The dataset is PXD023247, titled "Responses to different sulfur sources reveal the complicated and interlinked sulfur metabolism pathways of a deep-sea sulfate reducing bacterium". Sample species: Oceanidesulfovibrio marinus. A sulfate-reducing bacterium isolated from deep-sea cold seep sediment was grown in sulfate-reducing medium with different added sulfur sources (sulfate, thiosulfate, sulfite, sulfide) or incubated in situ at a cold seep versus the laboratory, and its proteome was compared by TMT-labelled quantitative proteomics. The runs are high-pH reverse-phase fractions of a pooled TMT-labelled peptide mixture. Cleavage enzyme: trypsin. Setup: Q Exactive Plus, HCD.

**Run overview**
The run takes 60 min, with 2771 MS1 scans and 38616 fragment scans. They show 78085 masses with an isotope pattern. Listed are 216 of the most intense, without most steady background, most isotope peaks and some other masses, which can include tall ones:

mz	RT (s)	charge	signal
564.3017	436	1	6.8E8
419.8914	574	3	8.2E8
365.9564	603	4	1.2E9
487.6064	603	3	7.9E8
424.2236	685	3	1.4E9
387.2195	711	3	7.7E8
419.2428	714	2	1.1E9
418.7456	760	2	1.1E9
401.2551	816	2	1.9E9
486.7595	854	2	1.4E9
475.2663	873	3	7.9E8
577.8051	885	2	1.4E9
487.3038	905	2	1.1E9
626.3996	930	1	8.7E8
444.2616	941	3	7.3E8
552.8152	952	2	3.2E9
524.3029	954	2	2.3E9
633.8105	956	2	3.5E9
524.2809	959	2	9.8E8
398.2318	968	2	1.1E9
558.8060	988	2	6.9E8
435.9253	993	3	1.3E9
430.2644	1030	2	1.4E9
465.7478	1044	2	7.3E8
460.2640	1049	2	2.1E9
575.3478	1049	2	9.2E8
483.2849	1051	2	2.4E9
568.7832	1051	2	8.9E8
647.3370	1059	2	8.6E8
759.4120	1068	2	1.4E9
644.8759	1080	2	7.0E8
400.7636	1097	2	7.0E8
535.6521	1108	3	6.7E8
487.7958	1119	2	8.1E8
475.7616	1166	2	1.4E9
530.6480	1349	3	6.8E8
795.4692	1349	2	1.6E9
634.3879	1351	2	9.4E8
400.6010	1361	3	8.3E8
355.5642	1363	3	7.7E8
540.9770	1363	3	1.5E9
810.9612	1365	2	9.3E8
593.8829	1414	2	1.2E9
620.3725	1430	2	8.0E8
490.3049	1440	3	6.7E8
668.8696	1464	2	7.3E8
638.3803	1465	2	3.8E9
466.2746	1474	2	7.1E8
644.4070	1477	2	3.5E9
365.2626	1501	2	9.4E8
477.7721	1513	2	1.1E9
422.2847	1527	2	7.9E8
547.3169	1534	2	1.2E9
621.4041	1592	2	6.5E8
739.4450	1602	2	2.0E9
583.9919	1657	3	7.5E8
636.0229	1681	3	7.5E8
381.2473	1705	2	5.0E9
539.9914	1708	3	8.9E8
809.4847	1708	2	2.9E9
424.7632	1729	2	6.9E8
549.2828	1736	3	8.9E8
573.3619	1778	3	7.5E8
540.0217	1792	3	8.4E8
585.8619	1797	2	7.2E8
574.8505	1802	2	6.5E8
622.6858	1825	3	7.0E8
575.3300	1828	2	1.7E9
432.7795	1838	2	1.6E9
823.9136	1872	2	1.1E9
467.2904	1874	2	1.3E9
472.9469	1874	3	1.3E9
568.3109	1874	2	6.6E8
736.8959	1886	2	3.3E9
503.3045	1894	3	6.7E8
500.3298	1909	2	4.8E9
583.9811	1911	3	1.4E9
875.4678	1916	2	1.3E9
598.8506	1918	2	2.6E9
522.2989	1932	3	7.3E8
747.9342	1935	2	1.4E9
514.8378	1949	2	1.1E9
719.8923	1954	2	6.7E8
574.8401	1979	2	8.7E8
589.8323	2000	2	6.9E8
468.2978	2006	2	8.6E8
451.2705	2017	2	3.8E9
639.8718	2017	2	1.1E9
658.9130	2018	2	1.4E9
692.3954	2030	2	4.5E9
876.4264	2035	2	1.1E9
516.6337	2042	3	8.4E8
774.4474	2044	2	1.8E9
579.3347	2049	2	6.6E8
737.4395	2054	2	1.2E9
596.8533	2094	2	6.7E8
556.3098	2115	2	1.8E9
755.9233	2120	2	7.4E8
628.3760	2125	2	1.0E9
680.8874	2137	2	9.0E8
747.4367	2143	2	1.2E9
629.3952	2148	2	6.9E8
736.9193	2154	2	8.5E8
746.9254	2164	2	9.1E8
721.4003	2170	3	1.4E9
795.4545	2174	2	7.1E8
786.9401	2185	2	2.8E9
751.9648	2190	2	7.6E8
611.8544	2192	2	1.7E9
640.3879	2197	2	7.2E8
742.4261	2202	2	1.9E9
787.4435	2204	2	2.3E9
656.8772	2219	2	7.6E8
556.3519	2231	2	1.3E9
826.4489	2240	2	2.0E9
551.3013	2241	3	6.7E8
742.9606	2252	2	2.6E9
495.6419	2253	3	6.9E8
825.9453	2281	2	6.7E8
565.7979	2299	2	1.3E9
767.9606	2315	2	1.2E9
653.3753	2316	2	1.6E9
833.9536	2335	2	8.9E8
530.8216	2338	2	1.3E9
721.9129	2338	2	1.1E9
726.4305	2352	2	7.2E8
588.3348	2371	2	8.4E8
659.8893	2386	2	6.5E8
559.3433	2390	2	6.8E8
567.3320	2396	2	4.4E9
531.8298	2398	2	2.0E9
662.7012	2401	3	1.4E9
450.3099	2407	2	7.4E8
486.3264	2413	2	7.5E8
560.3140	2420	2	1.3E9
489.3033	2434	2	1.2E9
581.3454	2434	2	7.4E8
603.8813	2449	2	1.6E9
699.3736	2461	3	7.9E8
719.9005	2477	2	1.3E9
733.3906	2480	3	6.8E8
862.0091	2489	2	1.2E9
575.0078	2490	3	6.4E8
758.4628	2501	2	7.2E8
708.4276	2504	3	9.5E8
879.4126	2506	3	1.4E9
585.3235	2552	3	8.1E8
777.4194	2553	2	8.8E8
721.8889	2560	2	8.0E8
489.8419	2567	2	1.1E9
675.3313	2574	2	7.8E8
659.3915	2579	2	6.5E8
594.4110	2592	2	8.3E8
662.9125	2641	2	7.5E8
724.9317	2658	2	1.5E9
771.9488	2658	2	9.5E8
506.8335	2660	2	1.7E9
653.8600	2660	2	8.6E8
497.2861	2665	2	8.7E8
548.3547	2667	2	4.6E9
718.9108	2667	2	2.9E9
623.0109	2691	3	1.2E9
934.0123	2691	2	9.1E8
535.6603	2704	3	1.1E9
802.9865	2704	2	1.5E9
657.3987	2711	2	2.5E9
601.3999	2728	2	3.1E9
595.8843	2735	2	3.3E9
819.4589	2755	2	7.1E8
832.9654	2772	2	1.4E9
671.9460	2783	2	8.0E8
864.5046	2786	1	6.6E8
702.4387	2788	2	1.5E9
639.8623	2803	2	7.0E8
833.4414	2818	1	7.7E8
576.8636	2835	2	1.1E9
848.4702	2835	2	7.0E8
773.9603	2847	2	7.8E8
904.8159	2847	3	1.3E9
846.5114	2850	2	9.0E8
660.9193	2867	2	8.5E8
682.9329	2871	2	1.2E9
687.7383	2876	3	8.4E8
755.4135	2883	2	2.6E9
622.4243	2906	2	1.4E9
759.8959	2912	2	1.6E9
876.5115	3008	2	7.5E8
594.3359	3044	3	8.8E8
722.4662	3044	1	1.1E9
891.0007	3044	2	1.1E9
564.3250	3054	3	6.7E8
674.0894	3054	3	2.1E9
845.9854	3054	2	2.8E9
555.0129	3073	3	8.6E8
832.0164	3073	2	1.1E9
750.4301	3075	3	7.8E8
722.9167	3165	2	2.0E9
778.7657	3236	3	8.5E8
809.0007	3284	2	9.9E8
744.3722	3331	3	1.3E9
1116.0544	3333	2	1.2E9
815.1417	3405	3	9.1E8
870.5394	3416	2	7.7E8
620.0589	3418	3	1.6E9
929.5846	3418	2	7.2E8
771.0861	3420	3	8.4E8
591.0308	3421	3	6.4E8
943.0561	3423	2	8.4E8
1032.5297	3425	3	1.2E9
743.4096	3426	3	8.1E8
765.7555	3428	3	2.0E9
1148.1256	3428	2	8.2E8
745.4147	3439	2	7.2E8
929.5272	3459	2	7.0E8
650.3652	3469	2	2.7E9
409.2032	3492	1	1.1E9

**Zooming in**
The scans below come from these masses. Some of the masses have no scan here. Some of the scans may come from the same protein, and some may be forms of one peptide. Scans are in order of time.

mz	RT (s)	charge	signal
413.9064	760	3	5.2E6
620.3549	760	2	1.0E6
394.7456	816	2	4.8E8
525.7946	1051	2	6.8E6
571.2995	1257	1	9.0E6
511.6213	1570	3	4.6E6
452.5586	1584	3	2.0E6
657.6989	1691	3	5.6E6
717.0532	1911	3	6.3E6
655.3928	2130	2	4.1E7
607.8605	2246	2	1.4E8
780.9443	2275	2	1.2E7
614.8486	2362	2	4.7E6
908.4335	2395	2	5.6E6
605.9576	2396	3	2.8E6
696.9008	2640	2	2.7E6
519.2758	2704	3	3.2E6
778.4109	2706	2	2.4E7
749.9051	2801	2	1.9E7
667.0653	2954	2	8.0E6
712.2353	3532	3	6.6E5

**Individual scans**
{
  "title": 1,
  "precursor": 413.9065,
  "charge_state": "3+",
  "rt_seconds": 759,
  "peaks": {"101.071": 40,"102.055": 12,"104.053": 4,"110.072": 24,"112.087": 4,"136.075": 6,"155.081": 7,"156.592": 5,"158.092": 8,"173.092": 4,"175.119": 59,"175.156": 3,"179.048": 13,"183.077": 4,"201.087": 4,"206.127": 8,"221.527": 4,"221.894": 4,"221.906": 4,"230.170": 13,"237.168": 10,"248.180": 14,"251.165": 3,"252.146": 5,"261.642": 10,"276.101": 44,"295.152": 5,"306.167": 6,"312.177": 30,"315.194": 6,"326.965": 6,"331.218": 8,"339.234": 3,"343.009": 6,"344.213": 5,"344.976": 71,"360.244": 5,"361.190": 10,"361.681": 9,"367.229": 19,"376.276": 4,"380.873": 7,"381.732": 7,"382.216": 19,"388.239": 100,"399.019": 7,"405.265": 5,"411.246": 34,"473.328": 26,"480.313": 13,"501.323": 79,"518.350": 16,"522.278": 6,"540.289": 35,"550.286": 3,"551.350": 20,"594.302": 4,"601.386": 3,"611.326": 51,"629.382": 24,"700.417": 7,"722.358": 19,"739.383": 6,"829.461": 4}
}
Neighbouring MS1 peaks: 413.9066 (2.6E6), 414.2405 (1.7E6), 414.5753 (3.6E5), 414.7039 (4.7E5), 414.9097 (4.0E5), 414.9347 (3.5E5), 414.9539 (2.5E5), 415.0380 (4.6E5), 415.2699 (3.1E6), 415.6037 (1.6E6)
Suggested sequence: [TMT6plex]-TGIQAEVHR (confidence 0.99)
Interpreted peaks: 101.071 -> imm(Q) | 102.055 -> imm(E) | 110.072 -> imm(H) | 112.087 -> imm(R-NH3) | 156.592 -> y2++ | 158.092 -> y1-NH3 | 173.092 -> int AE-CO | 175.119 -> y1 | 183.077 -> int AE-H2O | 201.087 -> int AE | 206.127 -> y3++ | 230.170 -> cleaved tag | 261.642 -> y4-H2O++ | 295.152 -> y2-NH3 | 306.167 -> y5++ | 312.177 -> y2 | 331.218 -> b1 | 360.244 -> a2 | 361.190 -> y6-H2O++ | 361.681 -> y6-NH3++ | 388.239 -> b2 | 411.246 -> y3 | 473.328 -> a3 | 501.323 -> b3 | 522.278 -> y4-H2O | 540.289 -> y4 | 594.302 -> y5-NH3 | 601.386 -> a4 | 611.326 -> y5 | 629.382 -> b4 | 700.417 -> b5 | 722.358 -> y6-NH3 | 739.383 -> y6 | 829.461 -> b6

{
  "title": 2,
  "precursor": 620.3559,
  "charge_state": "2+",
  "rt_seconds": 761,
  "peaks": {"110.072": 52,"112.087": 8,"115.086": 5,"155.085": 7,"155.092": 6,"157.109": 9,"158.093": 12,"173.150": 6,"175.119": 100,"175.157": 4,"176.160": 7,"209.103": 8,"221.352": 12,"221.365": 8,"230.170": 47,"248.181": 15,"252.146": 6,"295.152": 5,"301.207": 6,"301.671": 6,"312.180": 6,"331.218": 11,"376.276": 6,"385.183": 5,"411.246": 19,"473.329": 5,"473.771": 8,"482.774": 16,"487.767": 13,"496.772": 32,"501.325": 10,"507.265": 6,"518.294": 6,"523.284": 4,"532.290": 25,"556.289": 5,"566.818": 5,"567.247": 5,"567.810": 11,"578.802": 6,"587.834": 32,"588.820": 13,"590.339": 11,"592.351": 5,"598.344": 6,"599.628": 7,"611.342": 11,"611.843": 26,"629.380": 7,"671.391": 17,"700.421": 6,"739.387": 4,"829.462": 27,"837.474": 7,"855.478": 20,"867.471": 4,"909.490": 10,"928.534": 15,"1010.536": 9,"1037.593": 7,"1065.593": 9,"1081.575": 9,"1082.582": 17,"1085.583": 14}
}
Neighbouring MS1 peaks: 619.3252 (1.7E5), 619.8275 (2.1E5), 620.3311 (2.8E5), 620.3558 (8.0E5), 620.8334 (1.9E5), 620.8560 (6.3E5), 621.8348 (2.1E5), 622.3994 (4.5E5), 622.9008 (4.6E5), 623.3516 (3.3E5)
The same neutral mass as scan 1, in a different charge state and at about the same time. Shared peaks include that scan's b3, b4, b5, b6, y1, y2, y3 and y6.
Suggested sequence: [TMT6plex]-TGIQAEVHR (confidence 0.99)
Interpreted peaks: 110.072 -> imm(H) | 112.087 -> imm(R-NH3) | 157.109 -> y1-H2O | 158.093 -> y1-NH3 | 175.119 -> y1 | 230.170 -> cleaved tag | 295.152 -> y2-NH3 | 312.180 -> y2 | 331.218 -> b1 | 411.246 -> y3 | 473.329 -> a3 | 501.325 -> b3 | 611.843 -> parent-NH3++ | 629.380 -> b4 | 700.421 -> b5 | 739.387 -> y6 | 829.462 -> b6 | 909.490 -> y8 | 928.534 -> b7 | 1037.593 -> a8 | 1065.593 -> b8

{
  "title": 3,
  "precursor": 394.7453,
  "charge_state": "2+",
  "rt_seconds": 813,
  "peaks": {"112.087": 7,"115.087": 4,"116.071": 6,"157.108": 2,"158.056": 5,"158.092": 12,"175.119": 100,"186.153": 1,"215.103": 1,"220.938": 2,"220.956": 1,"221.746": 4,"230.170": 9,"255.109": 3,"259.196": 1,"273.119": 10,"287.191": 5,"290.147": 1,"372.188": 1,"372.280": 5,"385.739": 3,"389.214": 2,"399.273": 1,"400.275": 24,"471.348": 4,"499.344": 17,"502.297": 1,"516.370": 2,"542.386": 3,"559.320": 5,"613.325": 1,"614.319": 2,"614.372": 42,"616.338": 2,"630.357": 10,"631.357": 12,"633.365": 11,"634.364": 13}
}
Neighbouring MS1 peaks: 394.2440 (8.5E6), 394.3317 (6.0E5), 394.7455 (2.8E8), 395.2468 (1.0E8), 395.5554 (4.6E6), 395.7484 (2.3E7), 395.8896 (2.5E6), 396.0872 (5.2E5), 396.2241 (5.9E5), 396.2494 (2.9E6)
Suggested sequence: unknown

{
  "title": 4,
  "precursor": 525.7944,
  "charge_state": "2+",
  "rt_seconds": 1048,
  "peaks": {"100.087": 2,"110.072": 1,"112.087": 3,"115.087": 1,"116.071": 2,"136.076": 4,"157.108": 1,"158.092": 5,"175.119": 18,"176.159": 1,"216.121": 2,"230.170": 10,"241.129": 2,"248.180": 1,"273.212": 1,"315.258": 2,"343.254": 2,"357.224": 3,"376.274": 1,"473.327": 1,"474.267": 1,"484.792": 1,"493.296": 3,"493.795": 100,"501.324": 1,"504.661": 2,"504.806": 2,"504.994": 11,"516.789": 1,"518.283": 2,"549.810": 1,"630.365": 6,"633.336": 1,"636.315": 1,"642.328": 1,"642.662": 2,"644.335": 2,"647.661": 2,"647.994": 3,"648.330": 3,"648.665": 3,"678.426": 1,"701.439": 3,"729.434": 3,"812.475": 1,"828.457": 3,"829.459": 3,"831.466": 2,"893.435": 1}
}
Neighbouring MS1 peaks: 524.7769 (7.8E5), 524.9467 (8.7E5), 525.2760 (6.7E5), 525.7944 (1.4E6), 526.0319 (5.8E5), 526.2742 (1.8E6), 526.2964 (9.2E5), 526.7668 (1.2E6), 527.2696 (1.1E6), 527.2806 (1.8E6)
Suggested sequence: [TMT6plex]-ISAEVM[Oxidation]R (confidence 0.99)
Interpreted peaks: 112.087 -> imm(R-NH3) | 157.108 -> y1-H2O | 158.092 -> y1-NH3 | 175.119 -> y1 | 230.170 -> cleaved tag | 315.258 -> a1 | 343.254 -> b1 | 357.224 -> y3-CH4SO | 473.327 -> a3 | 493.795 -> parent-CH4SO++ | 501.324 -> b3 | 516.789 -> parent-H2O++ | 630.365 -> b4 | 644.335 -> y6-CH4SO | 701.439 -> a5 | 729.434 -> b5 | 812.475 -> b6-CH4SO

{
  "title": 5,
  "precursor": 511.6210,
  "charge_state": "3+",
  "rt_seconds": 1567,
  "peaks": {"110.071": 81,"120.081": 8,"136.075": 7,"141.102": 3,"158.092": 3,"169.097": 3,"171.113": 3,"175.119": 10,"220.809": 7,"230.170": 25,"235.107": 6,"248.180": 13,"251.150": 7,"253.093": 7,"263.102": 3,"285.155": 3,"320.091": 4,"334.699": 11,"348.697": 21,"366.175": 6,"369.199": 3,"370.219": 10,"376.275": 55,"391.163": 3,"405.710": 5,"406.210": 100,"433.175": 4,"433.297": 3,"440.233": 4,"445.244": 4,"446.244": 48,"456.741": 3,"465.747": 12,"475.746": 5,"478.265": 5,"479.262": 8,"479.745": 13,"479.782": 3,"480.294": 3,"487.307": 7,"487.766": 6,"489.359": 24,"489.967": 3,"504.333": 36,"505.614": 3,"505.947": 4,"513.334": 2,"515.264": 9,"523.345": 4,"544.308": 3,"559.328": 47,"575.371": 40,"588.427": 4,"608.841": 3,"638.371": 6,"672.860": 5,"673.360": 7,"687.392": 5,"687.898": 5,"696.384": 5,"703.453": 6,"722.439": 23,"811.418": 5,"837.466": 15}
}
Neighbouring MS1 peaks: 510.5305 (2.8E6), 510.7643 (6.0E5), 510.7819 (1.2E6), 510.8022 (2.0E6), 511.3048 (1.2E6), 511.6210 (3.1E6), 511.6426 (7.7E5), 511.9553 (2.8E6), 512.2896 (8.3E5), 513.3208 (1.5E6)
Suggested sequence: [TMT6plex]-TDLHN[Deamidated]FAQK[TMT6plex] (confidence 0.99)
Interpreted peaks: 110.071 -> imm(H) | 120.081 -> imm(F) | 230.170 -> cleaved tag | 235.107 -> int N[Deamidated]F-CO | 251.150 -> int LH | 253.093 -> int HN[Deamidated] | 263.102 -> int N[Deamidated]F | 348.697 -> b4++ | 366.175 -> int DLH | 376.275 -> y1 | 406.210 -> b5++ | 446.244 -> b2 | 479.745 -> b6++ | 487.307 -> y2-NH3 | 487.766 -> y6++ | 504.333 -> y2 | 505.614 -> parent-H2O+++ | 505.947 -> parent-NH3+++ | 515.264 -> b7++ | 544.308 -> y7++ | 559.328 -> b3 | 575.371 -> y3 | 696.384 -> b4 | 722.439 -> y4 | 811.418 -> b5 | 837.466 -> y5

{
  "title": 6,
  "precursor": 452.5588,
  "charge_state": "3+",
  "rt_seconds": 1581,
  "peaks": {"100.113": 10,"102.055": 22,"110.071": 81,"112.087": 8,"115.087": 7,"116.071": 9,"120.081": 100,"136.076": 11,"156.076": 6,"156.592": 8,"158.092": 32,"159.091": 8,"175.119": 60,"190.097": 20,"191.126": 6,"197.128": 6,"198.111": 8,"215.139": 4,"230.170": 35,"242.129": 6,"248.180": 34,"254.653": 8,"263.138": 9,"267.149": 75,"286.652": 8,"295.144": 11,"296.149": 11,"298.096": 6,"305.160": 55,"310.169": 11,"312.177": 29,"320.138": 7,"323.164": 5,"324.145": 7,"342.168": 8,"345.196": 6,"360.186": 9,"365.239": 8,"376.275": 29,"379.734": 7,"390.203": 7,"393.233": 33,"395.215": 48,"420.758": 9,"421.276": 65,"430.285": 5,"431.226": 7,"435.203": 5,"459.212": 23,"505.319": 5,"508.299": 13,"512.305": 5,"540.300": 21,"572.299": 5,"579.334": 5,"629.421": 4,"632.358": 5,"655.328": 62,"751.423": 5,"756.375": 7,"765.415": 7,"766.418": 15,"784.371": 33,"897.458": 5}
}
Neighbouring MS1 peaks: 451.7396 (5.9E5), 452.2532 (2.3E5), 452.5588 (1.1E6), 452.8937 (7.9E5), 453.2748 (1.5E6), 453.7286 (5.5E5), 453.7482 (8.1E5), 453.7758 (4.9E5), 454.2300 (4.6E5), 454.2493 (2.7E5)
Suggested sequence: [TMT6plex]-YFDELM[Oxidation]HR (confidence 0.99)
Interpreted peaks: 102.055 -> imm(E) | 110.071 -> imm(H) | 112.087 -> imm(R-NH3) | 120.081 -> imm(F) | 136.076 -> imm(Y) | 156.592 -> y2++ | 158.092 -> y1-NH3 | 175.119 -> y1 | 230.170 -> cleaved tag | 254.653 -> y4-CH4SO++ | 286.652 -> y4++ | 312.177 -> y2 | 342.168 -> y5-H2O++ | 365.239 -> a1 | 393.233 -> b1 | 395.215 -> y3-CH4SO | 431.226 -> parent-CH4SO+++ | 459.212 -> y3 | 508.299 -> y4-CH4SO | 512.305 -> a2 | 540.300 -> b2 | 572.299 -> y4 | 655.328 -> b3 | 756.375 -> a4 | 784.371 -> b4 | 897.458 -> b5

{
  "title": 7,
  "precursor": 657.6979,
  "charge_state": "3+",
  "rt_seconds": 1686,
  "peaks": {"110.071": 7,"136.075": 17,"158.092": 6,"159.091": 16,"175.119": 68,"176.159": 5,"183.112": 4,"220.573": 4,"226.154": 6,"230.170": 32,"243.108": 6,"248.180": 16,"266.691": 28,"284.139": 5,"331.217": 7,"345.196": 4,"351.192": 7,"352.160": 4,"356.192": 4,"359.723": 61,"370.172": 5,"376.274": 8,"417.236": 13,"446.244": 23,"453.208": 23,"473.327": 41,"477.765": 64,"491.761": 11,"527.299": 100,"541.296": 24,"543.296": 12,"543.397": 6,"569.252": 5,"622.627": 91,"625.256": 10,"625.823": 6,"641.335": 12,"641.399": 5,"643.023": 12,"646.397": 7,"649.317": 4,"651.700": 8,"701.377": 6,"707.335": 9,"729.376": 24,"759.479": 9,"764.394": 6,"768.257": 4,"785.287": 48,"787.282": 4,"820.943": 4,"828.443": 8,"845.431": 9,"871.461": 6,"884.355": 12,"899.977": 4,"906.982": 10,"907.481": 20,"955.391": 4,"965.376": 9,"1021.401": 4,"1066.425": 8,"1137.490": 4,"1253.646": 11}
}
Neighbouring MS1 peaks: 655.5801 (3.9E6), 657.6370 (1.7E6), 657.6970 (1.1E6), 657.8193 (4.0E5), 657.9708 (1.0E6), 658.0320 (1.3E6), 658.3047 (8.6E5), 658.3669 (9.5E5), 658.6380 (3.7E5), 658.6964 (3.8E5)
Suggested sequence: [TMT6plex]-TITTLYSEDGEK[TMT6plex]R (confidence 0.99)
Interpreted peaks: 136.075 -> imm(Y) | 158.092 -> y1-NH3 | 175.119 -> y1 | 230.170 -> cleaved tag | 266.691 -> y2++ | 331.217 -> b1 | 359.723 -> y4++ | 417.236 -> y5++ | 646.397 -> b4 | 651.700 -> parent-H2O+++ | 759.479 -> b5 | 764.394 -> y11++ | 820.943 -> y12++ | 1253.646 -> b9

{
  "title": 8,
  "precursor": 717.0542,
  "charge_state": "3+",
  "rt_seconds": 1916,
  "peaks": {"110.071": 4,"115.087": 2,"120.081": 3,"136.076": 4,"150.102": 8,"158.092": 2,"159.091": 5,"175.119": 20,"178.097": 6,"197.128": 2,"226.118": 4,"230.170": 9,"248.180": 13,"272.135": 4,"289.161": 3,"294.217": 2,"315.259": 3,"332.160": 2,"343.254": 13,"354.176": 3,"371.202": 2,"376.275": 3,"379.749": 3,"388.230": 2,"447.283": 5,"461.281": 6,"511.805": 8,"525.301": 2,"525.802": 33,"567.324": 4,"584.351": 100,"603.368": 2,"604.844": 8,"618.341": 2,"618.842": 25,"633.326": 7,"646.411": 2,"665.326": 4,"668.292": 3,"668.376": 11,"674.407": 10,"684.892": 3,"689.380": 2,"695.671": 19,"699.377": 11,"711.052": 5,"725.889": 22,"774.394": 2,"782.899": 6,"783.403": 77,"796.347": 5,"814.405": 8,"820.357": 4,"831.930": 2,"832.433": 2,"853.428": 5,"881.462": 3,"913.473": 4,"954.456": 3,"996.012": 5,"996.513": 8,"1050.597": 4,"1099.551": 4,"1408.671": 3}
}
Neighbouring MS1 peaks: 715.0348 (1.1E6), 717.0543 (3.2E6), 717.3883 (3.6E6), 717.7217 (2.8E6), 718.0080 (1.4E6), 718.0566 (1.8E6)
Suggested sequence: [TMT6plex]-K[TMT6plex]GGGYEWVDDPVVNR (confidence 0.99)
Interpreted peaks: 136.076 -> imm(Y) | 158.092 -> y1-NH3 | 159.091 -> imm(W) | 175.119 -> y1 | 197.128 -> int PV | 230.170 -> cleaved tag | 272.135 -> y2-NH3 | 289.161 -> y2 | 294.217 -> b1++ | 371.202 -> y3-NH3 | 379.749 -> b4++ | 388.230 -> y3 | 461.281 -> b5++ | 525.802 -> b6++ | 567.324 -> y5-NH3 | 584.351 -> y5 | 618.842 -> b7++ | 668.376 -> b8++ | 699.377 -> y6 | 711.052 -> parent-H2O+++ | 725.889 -> b9++ | 774.394 -> b10-H2O++ | 783.403 -> b10++ | 814.405 -> y7 | 831.930 -> b11++ | 832.433 -> b11++ isotope | 881.462 -> b12++ | 913.473 -> y8 | 1050.597 -> b6 | 1099.551 -> y9

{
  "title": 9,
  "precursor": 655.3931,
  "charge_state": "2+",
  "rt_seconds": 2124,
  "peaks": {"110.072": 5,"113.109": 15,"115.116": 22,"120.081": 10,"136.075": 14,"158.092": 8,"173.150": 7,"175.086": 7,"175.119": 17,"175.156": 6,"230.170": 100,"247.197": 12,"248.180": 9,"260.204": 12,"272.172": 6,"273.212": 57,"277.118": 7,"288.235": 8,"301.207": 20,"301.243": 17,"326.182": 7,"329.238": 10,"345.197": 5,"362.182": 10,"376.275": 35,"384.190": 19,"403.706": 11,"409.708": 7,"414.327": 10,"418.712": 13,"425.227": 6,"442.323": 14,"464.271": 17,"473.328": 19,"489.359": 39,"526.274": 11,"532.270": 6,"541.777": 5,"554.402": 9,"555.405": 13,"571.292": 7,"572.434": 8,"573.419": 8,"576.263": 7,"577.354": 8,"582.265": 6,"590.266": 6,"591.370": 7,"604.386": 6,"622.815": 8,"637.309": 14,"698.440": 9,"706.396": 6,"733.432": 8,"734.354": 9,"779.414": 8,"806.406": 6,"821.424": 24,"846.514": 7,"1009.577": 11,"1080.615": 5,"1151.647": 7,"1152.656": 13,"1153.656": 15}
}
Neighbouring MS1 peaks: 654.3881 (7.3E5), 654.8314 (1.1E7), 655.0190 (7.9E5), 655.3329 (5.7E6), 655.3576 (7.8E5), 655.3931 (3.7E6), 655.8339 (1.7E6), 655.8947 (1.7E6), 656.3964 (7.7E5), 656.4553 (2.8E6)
Suggested sequence: [TMT6plex]-AYIEDLK[TMT6plex] (confidence 0.99)
Interpreted peaks: 136.075 -> imm(Y) | 230.170 -> cleaved tag | 273.212 -> a1 | 301.207 -> b1 | 376.275 -> y1 | 464.271 -> b2 | 489.359 -> y2 | 577.354 -> b3 | 604.386 -> y3 | 706.396 -> b4 | 733.432 -> y4 | 821.424 -> b5 | 846.514 -> y5 | 1009.577 -> y6

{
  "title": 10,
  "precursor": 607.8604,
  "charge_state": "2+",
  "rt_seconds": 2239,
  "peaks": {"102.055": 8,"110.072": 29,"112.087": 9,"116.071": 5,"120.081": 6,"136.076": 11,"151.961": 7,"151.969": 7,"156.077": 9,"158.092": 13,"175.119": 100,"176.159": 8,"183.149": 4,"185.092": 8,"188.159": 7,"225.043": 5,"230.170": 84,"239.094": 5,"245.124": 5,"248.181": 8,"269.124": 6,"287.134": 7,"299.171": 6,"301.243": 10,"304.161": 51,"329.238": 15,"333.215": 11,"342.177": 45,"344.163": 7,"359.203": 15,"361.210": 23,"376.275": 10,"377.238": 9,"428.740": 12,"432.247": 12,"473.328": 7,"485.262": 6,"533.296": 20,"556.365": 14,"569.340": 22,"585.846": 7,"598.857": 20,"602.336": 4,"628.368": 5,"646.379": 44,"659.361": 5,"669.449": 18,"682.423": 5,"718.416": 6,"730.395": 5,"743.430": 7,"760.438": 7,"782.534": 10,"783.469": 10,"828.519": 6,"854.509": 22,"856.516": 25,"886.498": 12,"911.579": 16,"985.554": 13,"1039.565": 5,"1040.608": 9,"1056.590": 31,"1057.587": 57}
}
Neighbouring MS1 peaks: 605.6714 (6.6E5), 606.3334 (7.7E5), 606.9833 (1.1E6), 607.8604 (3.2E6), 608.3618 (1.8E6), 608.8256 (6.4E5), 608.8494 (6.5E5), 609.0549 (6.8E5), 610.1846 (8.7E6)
Suggested sequence: unknown

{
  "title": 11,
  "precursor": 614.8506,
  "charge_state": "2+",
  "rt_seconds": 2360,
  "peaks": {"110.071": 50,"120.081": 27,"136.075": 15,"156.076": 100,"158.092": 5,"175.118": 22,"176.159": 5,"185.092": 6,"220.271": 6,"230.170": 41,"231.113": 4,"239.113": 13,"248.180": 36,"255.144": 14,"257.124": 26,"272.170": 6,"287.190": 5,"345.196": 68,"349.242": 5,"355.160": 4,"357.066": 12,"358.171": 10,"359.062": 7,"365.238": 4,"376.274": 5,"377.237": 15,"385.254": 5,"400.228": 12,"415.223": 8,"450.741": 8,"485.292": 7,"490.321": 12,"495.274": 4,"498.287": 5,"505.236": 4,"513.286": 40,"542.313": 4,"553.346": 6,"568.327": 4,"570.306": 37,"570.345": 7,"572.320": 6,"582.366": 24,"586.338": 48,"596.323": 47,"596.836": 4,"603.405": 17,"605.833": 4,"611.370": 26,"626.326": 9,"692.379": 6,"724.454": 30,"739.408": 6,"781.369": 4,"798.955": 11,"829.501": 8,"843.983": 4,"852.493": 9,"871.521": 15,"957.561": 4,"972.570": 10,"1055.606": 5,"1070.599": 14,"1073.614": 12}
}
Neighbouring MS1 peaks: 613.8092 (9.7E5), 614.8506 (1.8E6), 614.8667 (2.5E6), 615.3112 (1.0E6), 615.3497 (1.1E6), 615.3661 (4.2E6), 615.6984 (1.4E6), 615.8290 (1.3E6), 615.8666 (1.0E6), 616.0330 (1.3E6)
Suggested sequence: [TMT6plex]-GPGGLLFTTH (confidence 0.99)
Interpreted peaks: 110.071 -> imm(H) | 120.081 -> imm(F) | 156.076 -> y1 | 230.170 -> cleaved tag | 239.113 -> y2-H2O | 257.124 -> y2 | 287.190 -> b1 | 358.171 -> y3 | 498.287 -> b4 | 505.236 -> y4 | 611.370 -> b5 | 724.454 -> b6 | 871.521 -> b7 | 972.570 -> b8 | 1055.606 -> b9-H2O | 1073.614 -> b9

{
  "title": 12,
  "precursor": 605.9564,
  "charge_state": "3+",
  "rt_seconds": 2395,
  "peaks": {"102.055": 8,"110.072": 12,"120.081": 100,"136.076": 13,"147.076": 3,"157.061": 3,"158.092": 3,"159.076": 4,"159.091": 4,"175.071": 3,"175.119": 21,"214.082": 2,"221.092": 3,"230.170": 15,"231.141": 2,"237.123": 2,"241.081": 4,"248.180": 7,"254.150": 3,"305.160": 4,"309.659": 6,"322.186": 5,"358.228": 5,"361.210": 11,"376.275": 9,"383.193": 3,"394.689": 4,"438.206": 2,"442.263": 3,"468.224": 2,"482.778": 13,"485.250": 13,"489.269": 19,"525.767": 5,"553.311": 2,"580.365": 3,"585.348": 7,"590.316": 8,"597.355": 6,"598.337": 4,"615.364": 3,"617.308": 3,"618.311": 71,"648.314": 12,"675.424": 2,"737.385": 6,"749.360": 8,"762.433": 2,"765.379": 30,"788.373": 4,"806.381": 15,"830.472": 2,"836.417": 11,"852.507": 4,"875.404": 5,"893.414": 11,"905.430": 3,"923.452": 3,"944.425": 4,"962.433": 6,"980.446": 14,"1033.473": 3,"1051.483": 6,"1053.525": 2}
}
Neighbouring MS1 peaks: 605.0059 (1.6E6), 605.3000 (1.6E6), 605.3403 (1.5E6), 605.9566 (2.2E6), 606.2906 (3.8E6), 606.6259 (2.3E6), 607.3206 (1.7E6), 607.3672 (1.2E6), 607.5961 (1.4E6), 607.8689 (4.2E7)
Suggested sequence: [TMT6plex]-MQEFASSGTYYFR (confidence 0.99)
Interpreted peaks: 102.055 -> imm(E) | 120.081 -> imm(F) | 136.076 -> imm(Y) | 147.076 -> int SS-CO | 157.061 -> int SS-H2O | 158.092 -> y1-NH3 | 159.076 -> int AS | 175.071 -> int SS | 175.119 -> y1 | 230.170 -> cleaved tag | 305.160 -> y2-NH3 | 322.186 -> y2 | 361.210 -> b1 | 394.689 -> y6-H2O++ | 438.206 -> y7-H2O++ | 468.224 -> y3-NH3 | 485.250 -> y3 | 489.269 -> b2 | 590.316 -> a3 | 618.311 -> b3 | 648.314 -> y4 | 737.385 -> a4 | 749.360 -> y5 | 765.379 -> b4 | 788.373 -> y6-H2O | 806.381 -> y6 | 836.417 -> b5 | 875.404 -> y7-H2O | 893.414 -> y7 | 905.430 -> b6-H2O | 923.452 -> b6 | 962.433 -> y8-H2O | 980.446 -> y8 | 1033.473 -> y9-H2O | 1051.483 -> y9

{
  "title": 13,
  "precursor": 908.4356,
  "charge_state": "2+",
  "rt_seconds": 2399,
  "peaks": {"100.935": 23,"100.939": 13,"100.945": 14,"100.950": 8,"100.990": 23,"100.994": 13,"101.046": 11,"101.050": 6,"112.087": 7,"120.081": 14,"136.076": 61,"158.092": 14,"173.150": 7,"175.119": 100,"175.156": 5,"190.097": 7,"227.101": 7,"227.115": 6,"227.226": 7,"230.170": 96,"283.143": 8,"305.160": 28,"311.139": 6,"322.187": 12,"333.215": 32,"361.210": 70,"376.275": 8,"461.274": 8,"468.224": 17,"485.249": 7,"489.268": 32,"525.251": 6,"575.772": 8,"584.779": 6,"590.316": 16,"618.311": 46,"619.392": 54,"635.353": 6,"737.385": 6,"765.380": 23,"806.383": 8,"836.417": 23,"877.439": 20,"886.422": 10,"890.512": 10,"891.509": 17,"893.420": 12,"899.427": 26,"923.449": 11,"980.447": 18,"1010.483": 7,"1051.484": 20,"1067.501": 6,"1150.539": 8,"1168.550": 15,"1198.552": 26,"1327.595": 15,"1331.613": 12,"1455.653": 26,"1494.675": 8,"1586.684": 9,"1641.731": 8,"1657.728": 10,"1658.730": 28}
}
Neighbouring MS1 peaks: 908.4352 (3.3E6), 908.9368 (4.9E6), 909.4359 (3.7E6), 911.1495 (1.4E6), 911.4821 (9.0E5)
The same neutral mass as scan 12, at another charge and at about the same time. The peaks in common include scan 12's b6, y1, y2, y3, y6, y7, y8 and y9.
Suggested sequence: [TMT6plex]-MQEFASSGTYYFR (confidence 0.99)
Interpreted peaks: 112.087 -> imm(R-NH3) | 120.081 -> imm(F) | 136.076 -> imm(Y) | 158.092 -> y1-NH3 | 175.119 -> y1 | 230.170 -> cleaved tag | 283.143 -> int YF-CO | 305.160 -> y2-NH3 | 311.139 -> int YF | 322.187 -> y2 | 333.215 -> a1 | 361.210 -> b1 | 461.274 -> a2 | 468.224 -> y3-NH3 | 485.249 -> y3 | 489.268 -> b2 | 590.316 -> a3 | 618.311 -> b3 | 737.385 -> a4 | 765.380 -> b4 | 806.383 -> y6 | 836.417 -> b5 | 893.420 -> y7 | 899.427 -> parent-H2O++ | 923.449 -> b6 | 980.447 -> y8 | 1010.483 -> b7 | 1051.484 -> y9 | 1067.501 -> b8 | 1150.539 -> b9-H2O | 1168.550 -> b9 | 1198.552 -> y10 | 1327.595 -> y11 | 1331.613 -> b10 | 1455.653 -> y12 | 1494.675 -> b11 | 1641.731 -> b12

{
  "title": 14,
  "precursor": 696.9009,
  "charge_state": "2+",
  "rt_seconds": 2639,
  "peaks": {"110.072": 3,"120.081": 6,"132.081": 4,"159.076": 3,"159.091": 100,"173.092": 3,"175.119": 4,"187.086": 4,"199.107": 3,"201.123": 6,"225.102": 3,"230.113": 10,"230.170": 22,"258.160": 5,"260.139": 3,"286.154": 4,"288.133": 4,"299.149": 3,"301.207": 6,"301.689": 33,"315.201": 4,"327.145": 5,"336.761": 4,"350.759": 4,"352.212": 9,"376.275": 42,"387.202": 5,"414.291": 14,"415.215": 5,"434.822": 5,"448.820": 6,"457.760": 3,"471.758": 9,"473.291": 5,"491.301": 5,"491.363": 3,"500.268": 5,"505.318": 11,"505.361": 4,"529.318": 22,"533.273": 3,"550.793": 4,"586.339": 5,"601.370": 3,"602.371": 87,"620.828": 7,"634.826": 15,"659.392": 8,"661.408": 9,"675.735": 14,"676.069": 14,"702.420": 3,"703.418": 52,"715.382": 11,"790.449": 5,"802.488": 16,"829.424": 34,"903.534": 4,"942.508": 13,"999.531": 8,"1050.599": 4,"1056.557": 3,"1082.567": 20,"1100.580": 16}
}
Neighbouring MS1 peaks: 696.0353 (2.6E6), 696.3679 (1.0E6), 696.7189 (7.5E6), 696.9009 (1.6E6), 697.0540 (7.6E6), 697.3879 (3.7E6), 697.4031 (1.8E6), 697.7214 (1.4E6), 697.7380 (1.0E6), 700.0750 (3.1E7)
Suggested sequence: TAGIFLEGLDK[TMT6plex] (confidence 0.90)
Interpreted peaks: 120.081 -> imm(F) | 173.092 -> b2 | 230.113 -> b3 | 230.170 -> cleaved tag | 376.275 -> y1 | 473.291 -> y2-H2O | 491.301 -> y2 | 661.408 -> y4 | 790.449 -> y5 | 903.534 -> y6 | 1050.599 -> y7

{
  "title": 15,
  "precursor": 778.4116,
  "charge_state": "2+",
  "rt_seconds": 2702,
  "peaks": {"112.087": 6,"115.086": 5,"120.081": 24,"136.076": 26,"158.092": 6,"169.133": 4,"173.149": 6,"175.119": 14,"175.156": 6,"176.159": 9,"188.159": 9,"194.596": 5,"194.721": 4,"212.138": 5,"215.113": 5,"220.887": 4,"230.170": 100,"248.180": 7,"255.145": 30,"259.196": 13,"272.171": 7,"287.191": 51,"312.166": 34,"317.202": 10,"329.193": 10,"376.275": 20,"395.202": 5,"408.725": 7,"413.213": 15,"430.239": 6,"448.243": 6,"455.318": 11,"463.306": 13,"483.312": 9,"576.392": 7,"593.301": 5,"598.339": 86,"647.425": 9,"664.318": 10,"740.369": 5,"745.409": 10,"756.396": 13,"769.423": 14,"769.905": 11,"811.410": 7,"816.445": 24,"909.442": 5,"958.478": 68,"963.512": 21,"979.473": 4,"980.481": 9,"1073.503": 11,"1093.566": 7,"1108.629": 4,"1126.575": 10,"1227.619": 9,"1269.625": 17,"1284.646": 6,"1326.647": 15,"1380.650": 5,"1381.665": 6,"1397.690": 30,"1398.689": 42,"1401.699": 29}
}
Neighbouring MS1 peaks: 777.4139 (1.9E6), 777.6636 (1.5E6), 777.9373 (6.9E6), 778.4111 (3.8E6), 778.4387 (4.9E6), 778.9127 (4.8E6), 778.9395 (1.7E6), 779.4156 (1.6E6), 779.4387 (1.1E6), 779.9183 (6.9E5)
Suggested sequence: [TMT6plex]-GPVDFAFYTGPR (confidence 0.99)
Interpreted peaks: 112.087 -> imm(R-NH3) | 120.081 -> imm(F) | 136.076 -> imm(Y) | 158.092 -> y1-NH3 | 175.119 -> y1 | 230.170 -> cleaved tag | 255.145 -> y2-NH3 | 259.196 -> a1 | 272.171 -> y2 | 287.191 -> b1 | 312.166 -> y3-NH3 | 329.193 -> y3 | 413.213 -> y4-NH3 | 430.239 -> y4 | 455.318 -> a3 | 483.312 -> b3 | 593.301 -> y5 | 598.339 -> b4 | 740.369 -> y6 | 745.409 -> b5 | 811.410 -> y7 | 816.445 -> b6 | 958.478 -> y8 | 963.512 -> b7 | 1073.503 -> y9 | 1126.575 -> b8 | 1227.619 -> b9 | 1269.625 -> y11 | 1284.646 -> b10

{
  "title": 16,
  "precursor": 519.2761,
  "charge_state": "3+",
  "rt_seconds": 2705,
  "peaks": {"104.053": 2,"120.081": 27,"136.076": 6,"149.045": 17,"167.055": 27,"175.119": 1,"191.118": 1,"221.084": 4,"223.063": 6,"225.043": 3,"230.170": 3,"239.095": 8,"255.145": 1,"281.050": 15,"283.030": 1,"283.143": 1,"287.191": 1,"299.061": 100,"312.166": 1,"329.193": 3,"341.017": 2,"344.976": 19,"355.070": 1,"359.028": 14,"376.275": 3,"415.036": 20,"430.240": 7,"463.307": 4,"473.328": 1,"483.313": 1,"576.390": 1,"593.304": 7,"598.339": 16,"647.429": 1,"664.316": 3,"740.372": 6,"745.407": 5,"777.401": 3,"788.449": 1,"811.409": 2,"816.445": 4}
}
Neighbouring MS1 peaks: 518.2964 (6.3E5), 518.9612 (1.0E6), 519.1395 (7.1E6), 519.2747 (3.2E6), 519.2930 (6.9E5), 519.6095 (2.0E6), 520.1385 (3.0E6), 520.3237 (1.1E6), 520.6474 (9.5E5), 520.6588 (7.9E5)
The same neutral mass as scan 15, in a different charge state and at about the same time. Recurring here: scan 15's b5, b6, y1, y3, y4, y5, y6 and y7.
Suggested sequence: [TMT6plex]-GPVDFAFYTGPR (confidence 0.99)
Interpreted peaks: 120.081 -> imm(F) | 136.076 -> imm(Y) | 175.119 -> y1 | 230.170 -> cleaved tag | 255.145 -> y2-NH3 | 287.191 -> b1 | 312.166 -> y3-NH3 | 329.193 -> y3 | 430.240 -> y4 | 483.313 -> b3 | 593.304 -> y5 | 598.339 -> b4 | 740.372 -> y6 | 745.407 -> b5 | 788.449 -> a6 | 811.409 -> y7 | 816.445 -> b6

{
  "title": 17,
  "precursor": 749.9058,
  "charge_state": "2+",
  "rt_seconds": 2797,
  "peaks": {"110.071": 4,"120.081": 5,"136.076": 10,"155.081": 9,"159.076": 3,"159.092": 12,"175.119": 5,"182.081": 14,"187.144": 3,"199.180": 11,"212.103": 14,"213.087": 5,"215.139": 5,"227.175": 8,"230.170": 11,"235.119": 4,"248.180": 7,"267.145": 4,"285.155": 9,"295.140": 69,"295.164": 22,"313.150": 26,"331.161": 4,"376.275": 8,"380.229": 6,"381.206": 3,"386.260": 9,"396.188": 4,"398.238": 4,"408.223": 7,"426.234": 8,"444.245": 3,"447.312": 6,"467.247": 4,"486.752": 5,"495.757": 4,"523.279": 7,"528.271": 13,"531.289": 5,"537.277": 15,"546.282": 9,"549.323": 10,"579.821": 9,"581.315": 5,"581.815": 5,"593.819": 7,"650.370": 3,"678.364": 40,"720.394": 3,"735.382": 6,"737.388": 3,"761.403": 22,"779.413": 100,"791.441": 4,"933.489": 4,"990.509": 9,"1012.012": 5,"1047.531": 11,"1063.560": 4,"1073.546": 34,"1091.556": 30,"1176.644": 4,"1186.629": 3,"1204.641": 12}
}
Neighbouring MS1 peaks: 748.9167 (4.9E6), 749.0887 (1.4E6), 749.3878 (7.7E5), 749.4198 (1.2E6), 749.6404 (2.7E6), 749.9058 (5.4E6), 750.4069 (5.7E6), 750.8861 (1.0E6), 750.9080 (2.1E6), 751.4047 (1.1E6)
Suggested sequence: [TMT6plex]-GVYETPGGTLLY (confidence 0.99)
Interpreted peaks: 136.076 -> imm(Y) | 155.081 -> int PG | 159.076 -> int GT | 182.081 -> y1 | 187.144 -> int TL-CO | 199.180 -> int LL-CO | 212.103 -> int PGG | 215.139 -> int TL | 227.175 -> int LL | 230.170 -> cleaved tag | 295.164 -> y2 | 313.150 -> int TPGG | 386.260 -> b2 | 426.234 -> int PGGTL | 549.323 -> b3 | 650.370 -> a4 | 678.364 -> b4 | 720.394 -> y7 | 761.403 -> b5-H2O | 779.413 -> b5 | 933.489 -> b7 | 990.509 -> b8 | 1063.560 -> a9 | 1073.546 -> b9-H2O | 1091.556 -> b9 | 1176.644 -> a10 | 1186.629 -> b10-H2O | 1204.641 -> b10

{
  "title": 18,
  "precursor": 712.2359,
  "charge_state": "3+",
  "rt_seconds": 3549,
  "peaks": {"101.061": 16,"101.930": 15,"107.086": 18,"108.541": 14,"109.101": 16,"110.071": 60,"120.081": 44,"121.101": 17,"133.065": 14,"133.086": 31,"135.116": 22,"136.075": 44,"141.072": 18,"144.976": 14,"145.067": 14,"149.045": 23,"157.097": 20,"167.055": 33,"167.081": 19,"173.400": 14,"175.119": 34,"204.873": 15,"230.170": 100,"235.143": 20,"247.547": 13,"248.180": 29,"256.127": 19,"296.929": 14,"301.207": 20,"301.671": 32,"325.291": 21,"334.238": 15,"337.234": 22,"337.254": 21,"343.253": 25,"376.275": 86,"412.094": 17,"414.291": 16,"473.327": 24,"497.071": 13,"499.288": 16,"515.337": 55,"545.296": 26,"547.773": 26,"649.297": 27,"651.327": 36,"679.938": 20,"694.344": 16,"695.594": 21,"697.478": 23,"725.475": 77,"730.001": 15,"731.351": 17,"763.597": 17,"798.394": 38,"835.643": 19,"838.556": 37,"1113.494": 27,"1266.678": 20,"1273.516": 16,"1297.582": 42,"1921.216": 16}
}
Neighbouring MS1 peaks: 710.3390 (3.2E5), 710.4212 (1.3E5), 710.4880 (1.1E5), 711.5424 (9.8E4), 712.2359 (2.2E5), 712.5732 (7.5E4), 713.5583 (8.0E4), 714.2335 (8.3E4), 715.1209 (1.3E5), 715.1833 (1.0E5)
Suggested sequence: no confident match

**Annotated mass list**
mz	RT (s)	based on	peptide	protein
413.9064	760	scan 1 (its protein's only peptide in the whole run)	[TMT6plex]-TGIQAEVHR	SPOR domain-containing protein (A0A6P1ZL11) (rests on one peptide)
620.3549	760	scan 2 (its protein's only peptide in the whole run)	[TMT6plex]-TGIQAEVHR	SPOR domain-containing protein (A0A6P1ZL11) (rests on one peptide)
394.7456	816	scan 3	not assigned	-
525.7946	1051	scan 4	[TMT6plex]-ISAEVM[Oxidation]R	Repeat domain-containing protein (A0ABX6NIZ4)
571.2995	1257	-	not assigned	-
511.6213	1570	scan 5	[TMT6plex]-TDLHN[Deamidated]FAQK[TMT6plex]	argG
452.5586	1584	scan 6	[TMT6plex]-YFDELM[Oxidation]HR	MobA-like NTP transferase domain-containing protein (A0ABX6NL05)
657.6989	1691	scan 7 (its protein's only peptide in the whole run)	[TMT6plex]-TITTLYSEDGEK[TMT6plex]R	Uncharacterized protein (A0A6P1ZM60) (rests on one peptide)
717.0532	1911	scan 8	[TMT6plex]-K[TMT6plex]GGGYEWVDDPVVNR	Repeat domain-containing protein (A0ABX6NIZ4)
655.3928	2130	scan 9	[TMT6plex]-AYIEDLK[TMT6plex]	argG
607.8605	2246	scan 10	not assigned	-
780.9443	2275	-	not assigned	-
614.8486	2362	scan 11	[TMT6plex]-GPGGLLFTTH	Repeat domain-containing protein (A0ABX6NIZ4)
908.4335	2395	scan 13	[TMT6plex]-MQEFASSGTYYFR	MobA-like NTP transferase domain-containing protein (A0ABX6NL05)
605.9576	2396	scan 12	[TMT6plex]-MQEFASSGTYYFR	MobA-like NTP transferase domain-containing protein (A0ABX6NL05)
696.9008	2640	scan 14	TAGIFLEGLDK[TMT6plex]	MobA-like NTP transferase domain-containing protein (A0ABX6NL05)
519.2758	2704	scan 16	[TMT6plex]-GPVDFAFYTGPR	Repeat domain-containing protein (A0ABX6NIZ4)
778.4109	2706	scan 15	[TMT6plex]-GPVDFAFYTGPR	Repeat domain-containing protein (A0ABX6NIZ4)
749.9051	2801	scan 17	[TMT6plex]-GVYETPGGTLLY	argG
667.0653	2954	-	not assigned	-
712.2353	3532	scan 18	not assigned	-

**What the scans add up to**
- Scans 4, 8, 11, 15 and 16: 4 peptides of Repeat domain-containing protein (E8L03_12290, A0ABX6NIZ4). These scans cover residues 366-377, 428-442, 522-531 and 562-568 of its 588 residues.
- Scans 5, 9 and 17: 3 peptides of Argininosuccinate synthase (argG, A0A6P1ZFM9). These scans cover residues 60-66, 155-163 and 272-283 of its 400 residues.
- Scans 6, 12, 13 and 14: 3 peptides of MobA-like NTP transferase domain-containing protein (E8L03_15685, A0ABX6NL05). These scans cover residues 164-176, 184-191 and 441-451 of its 542 residues.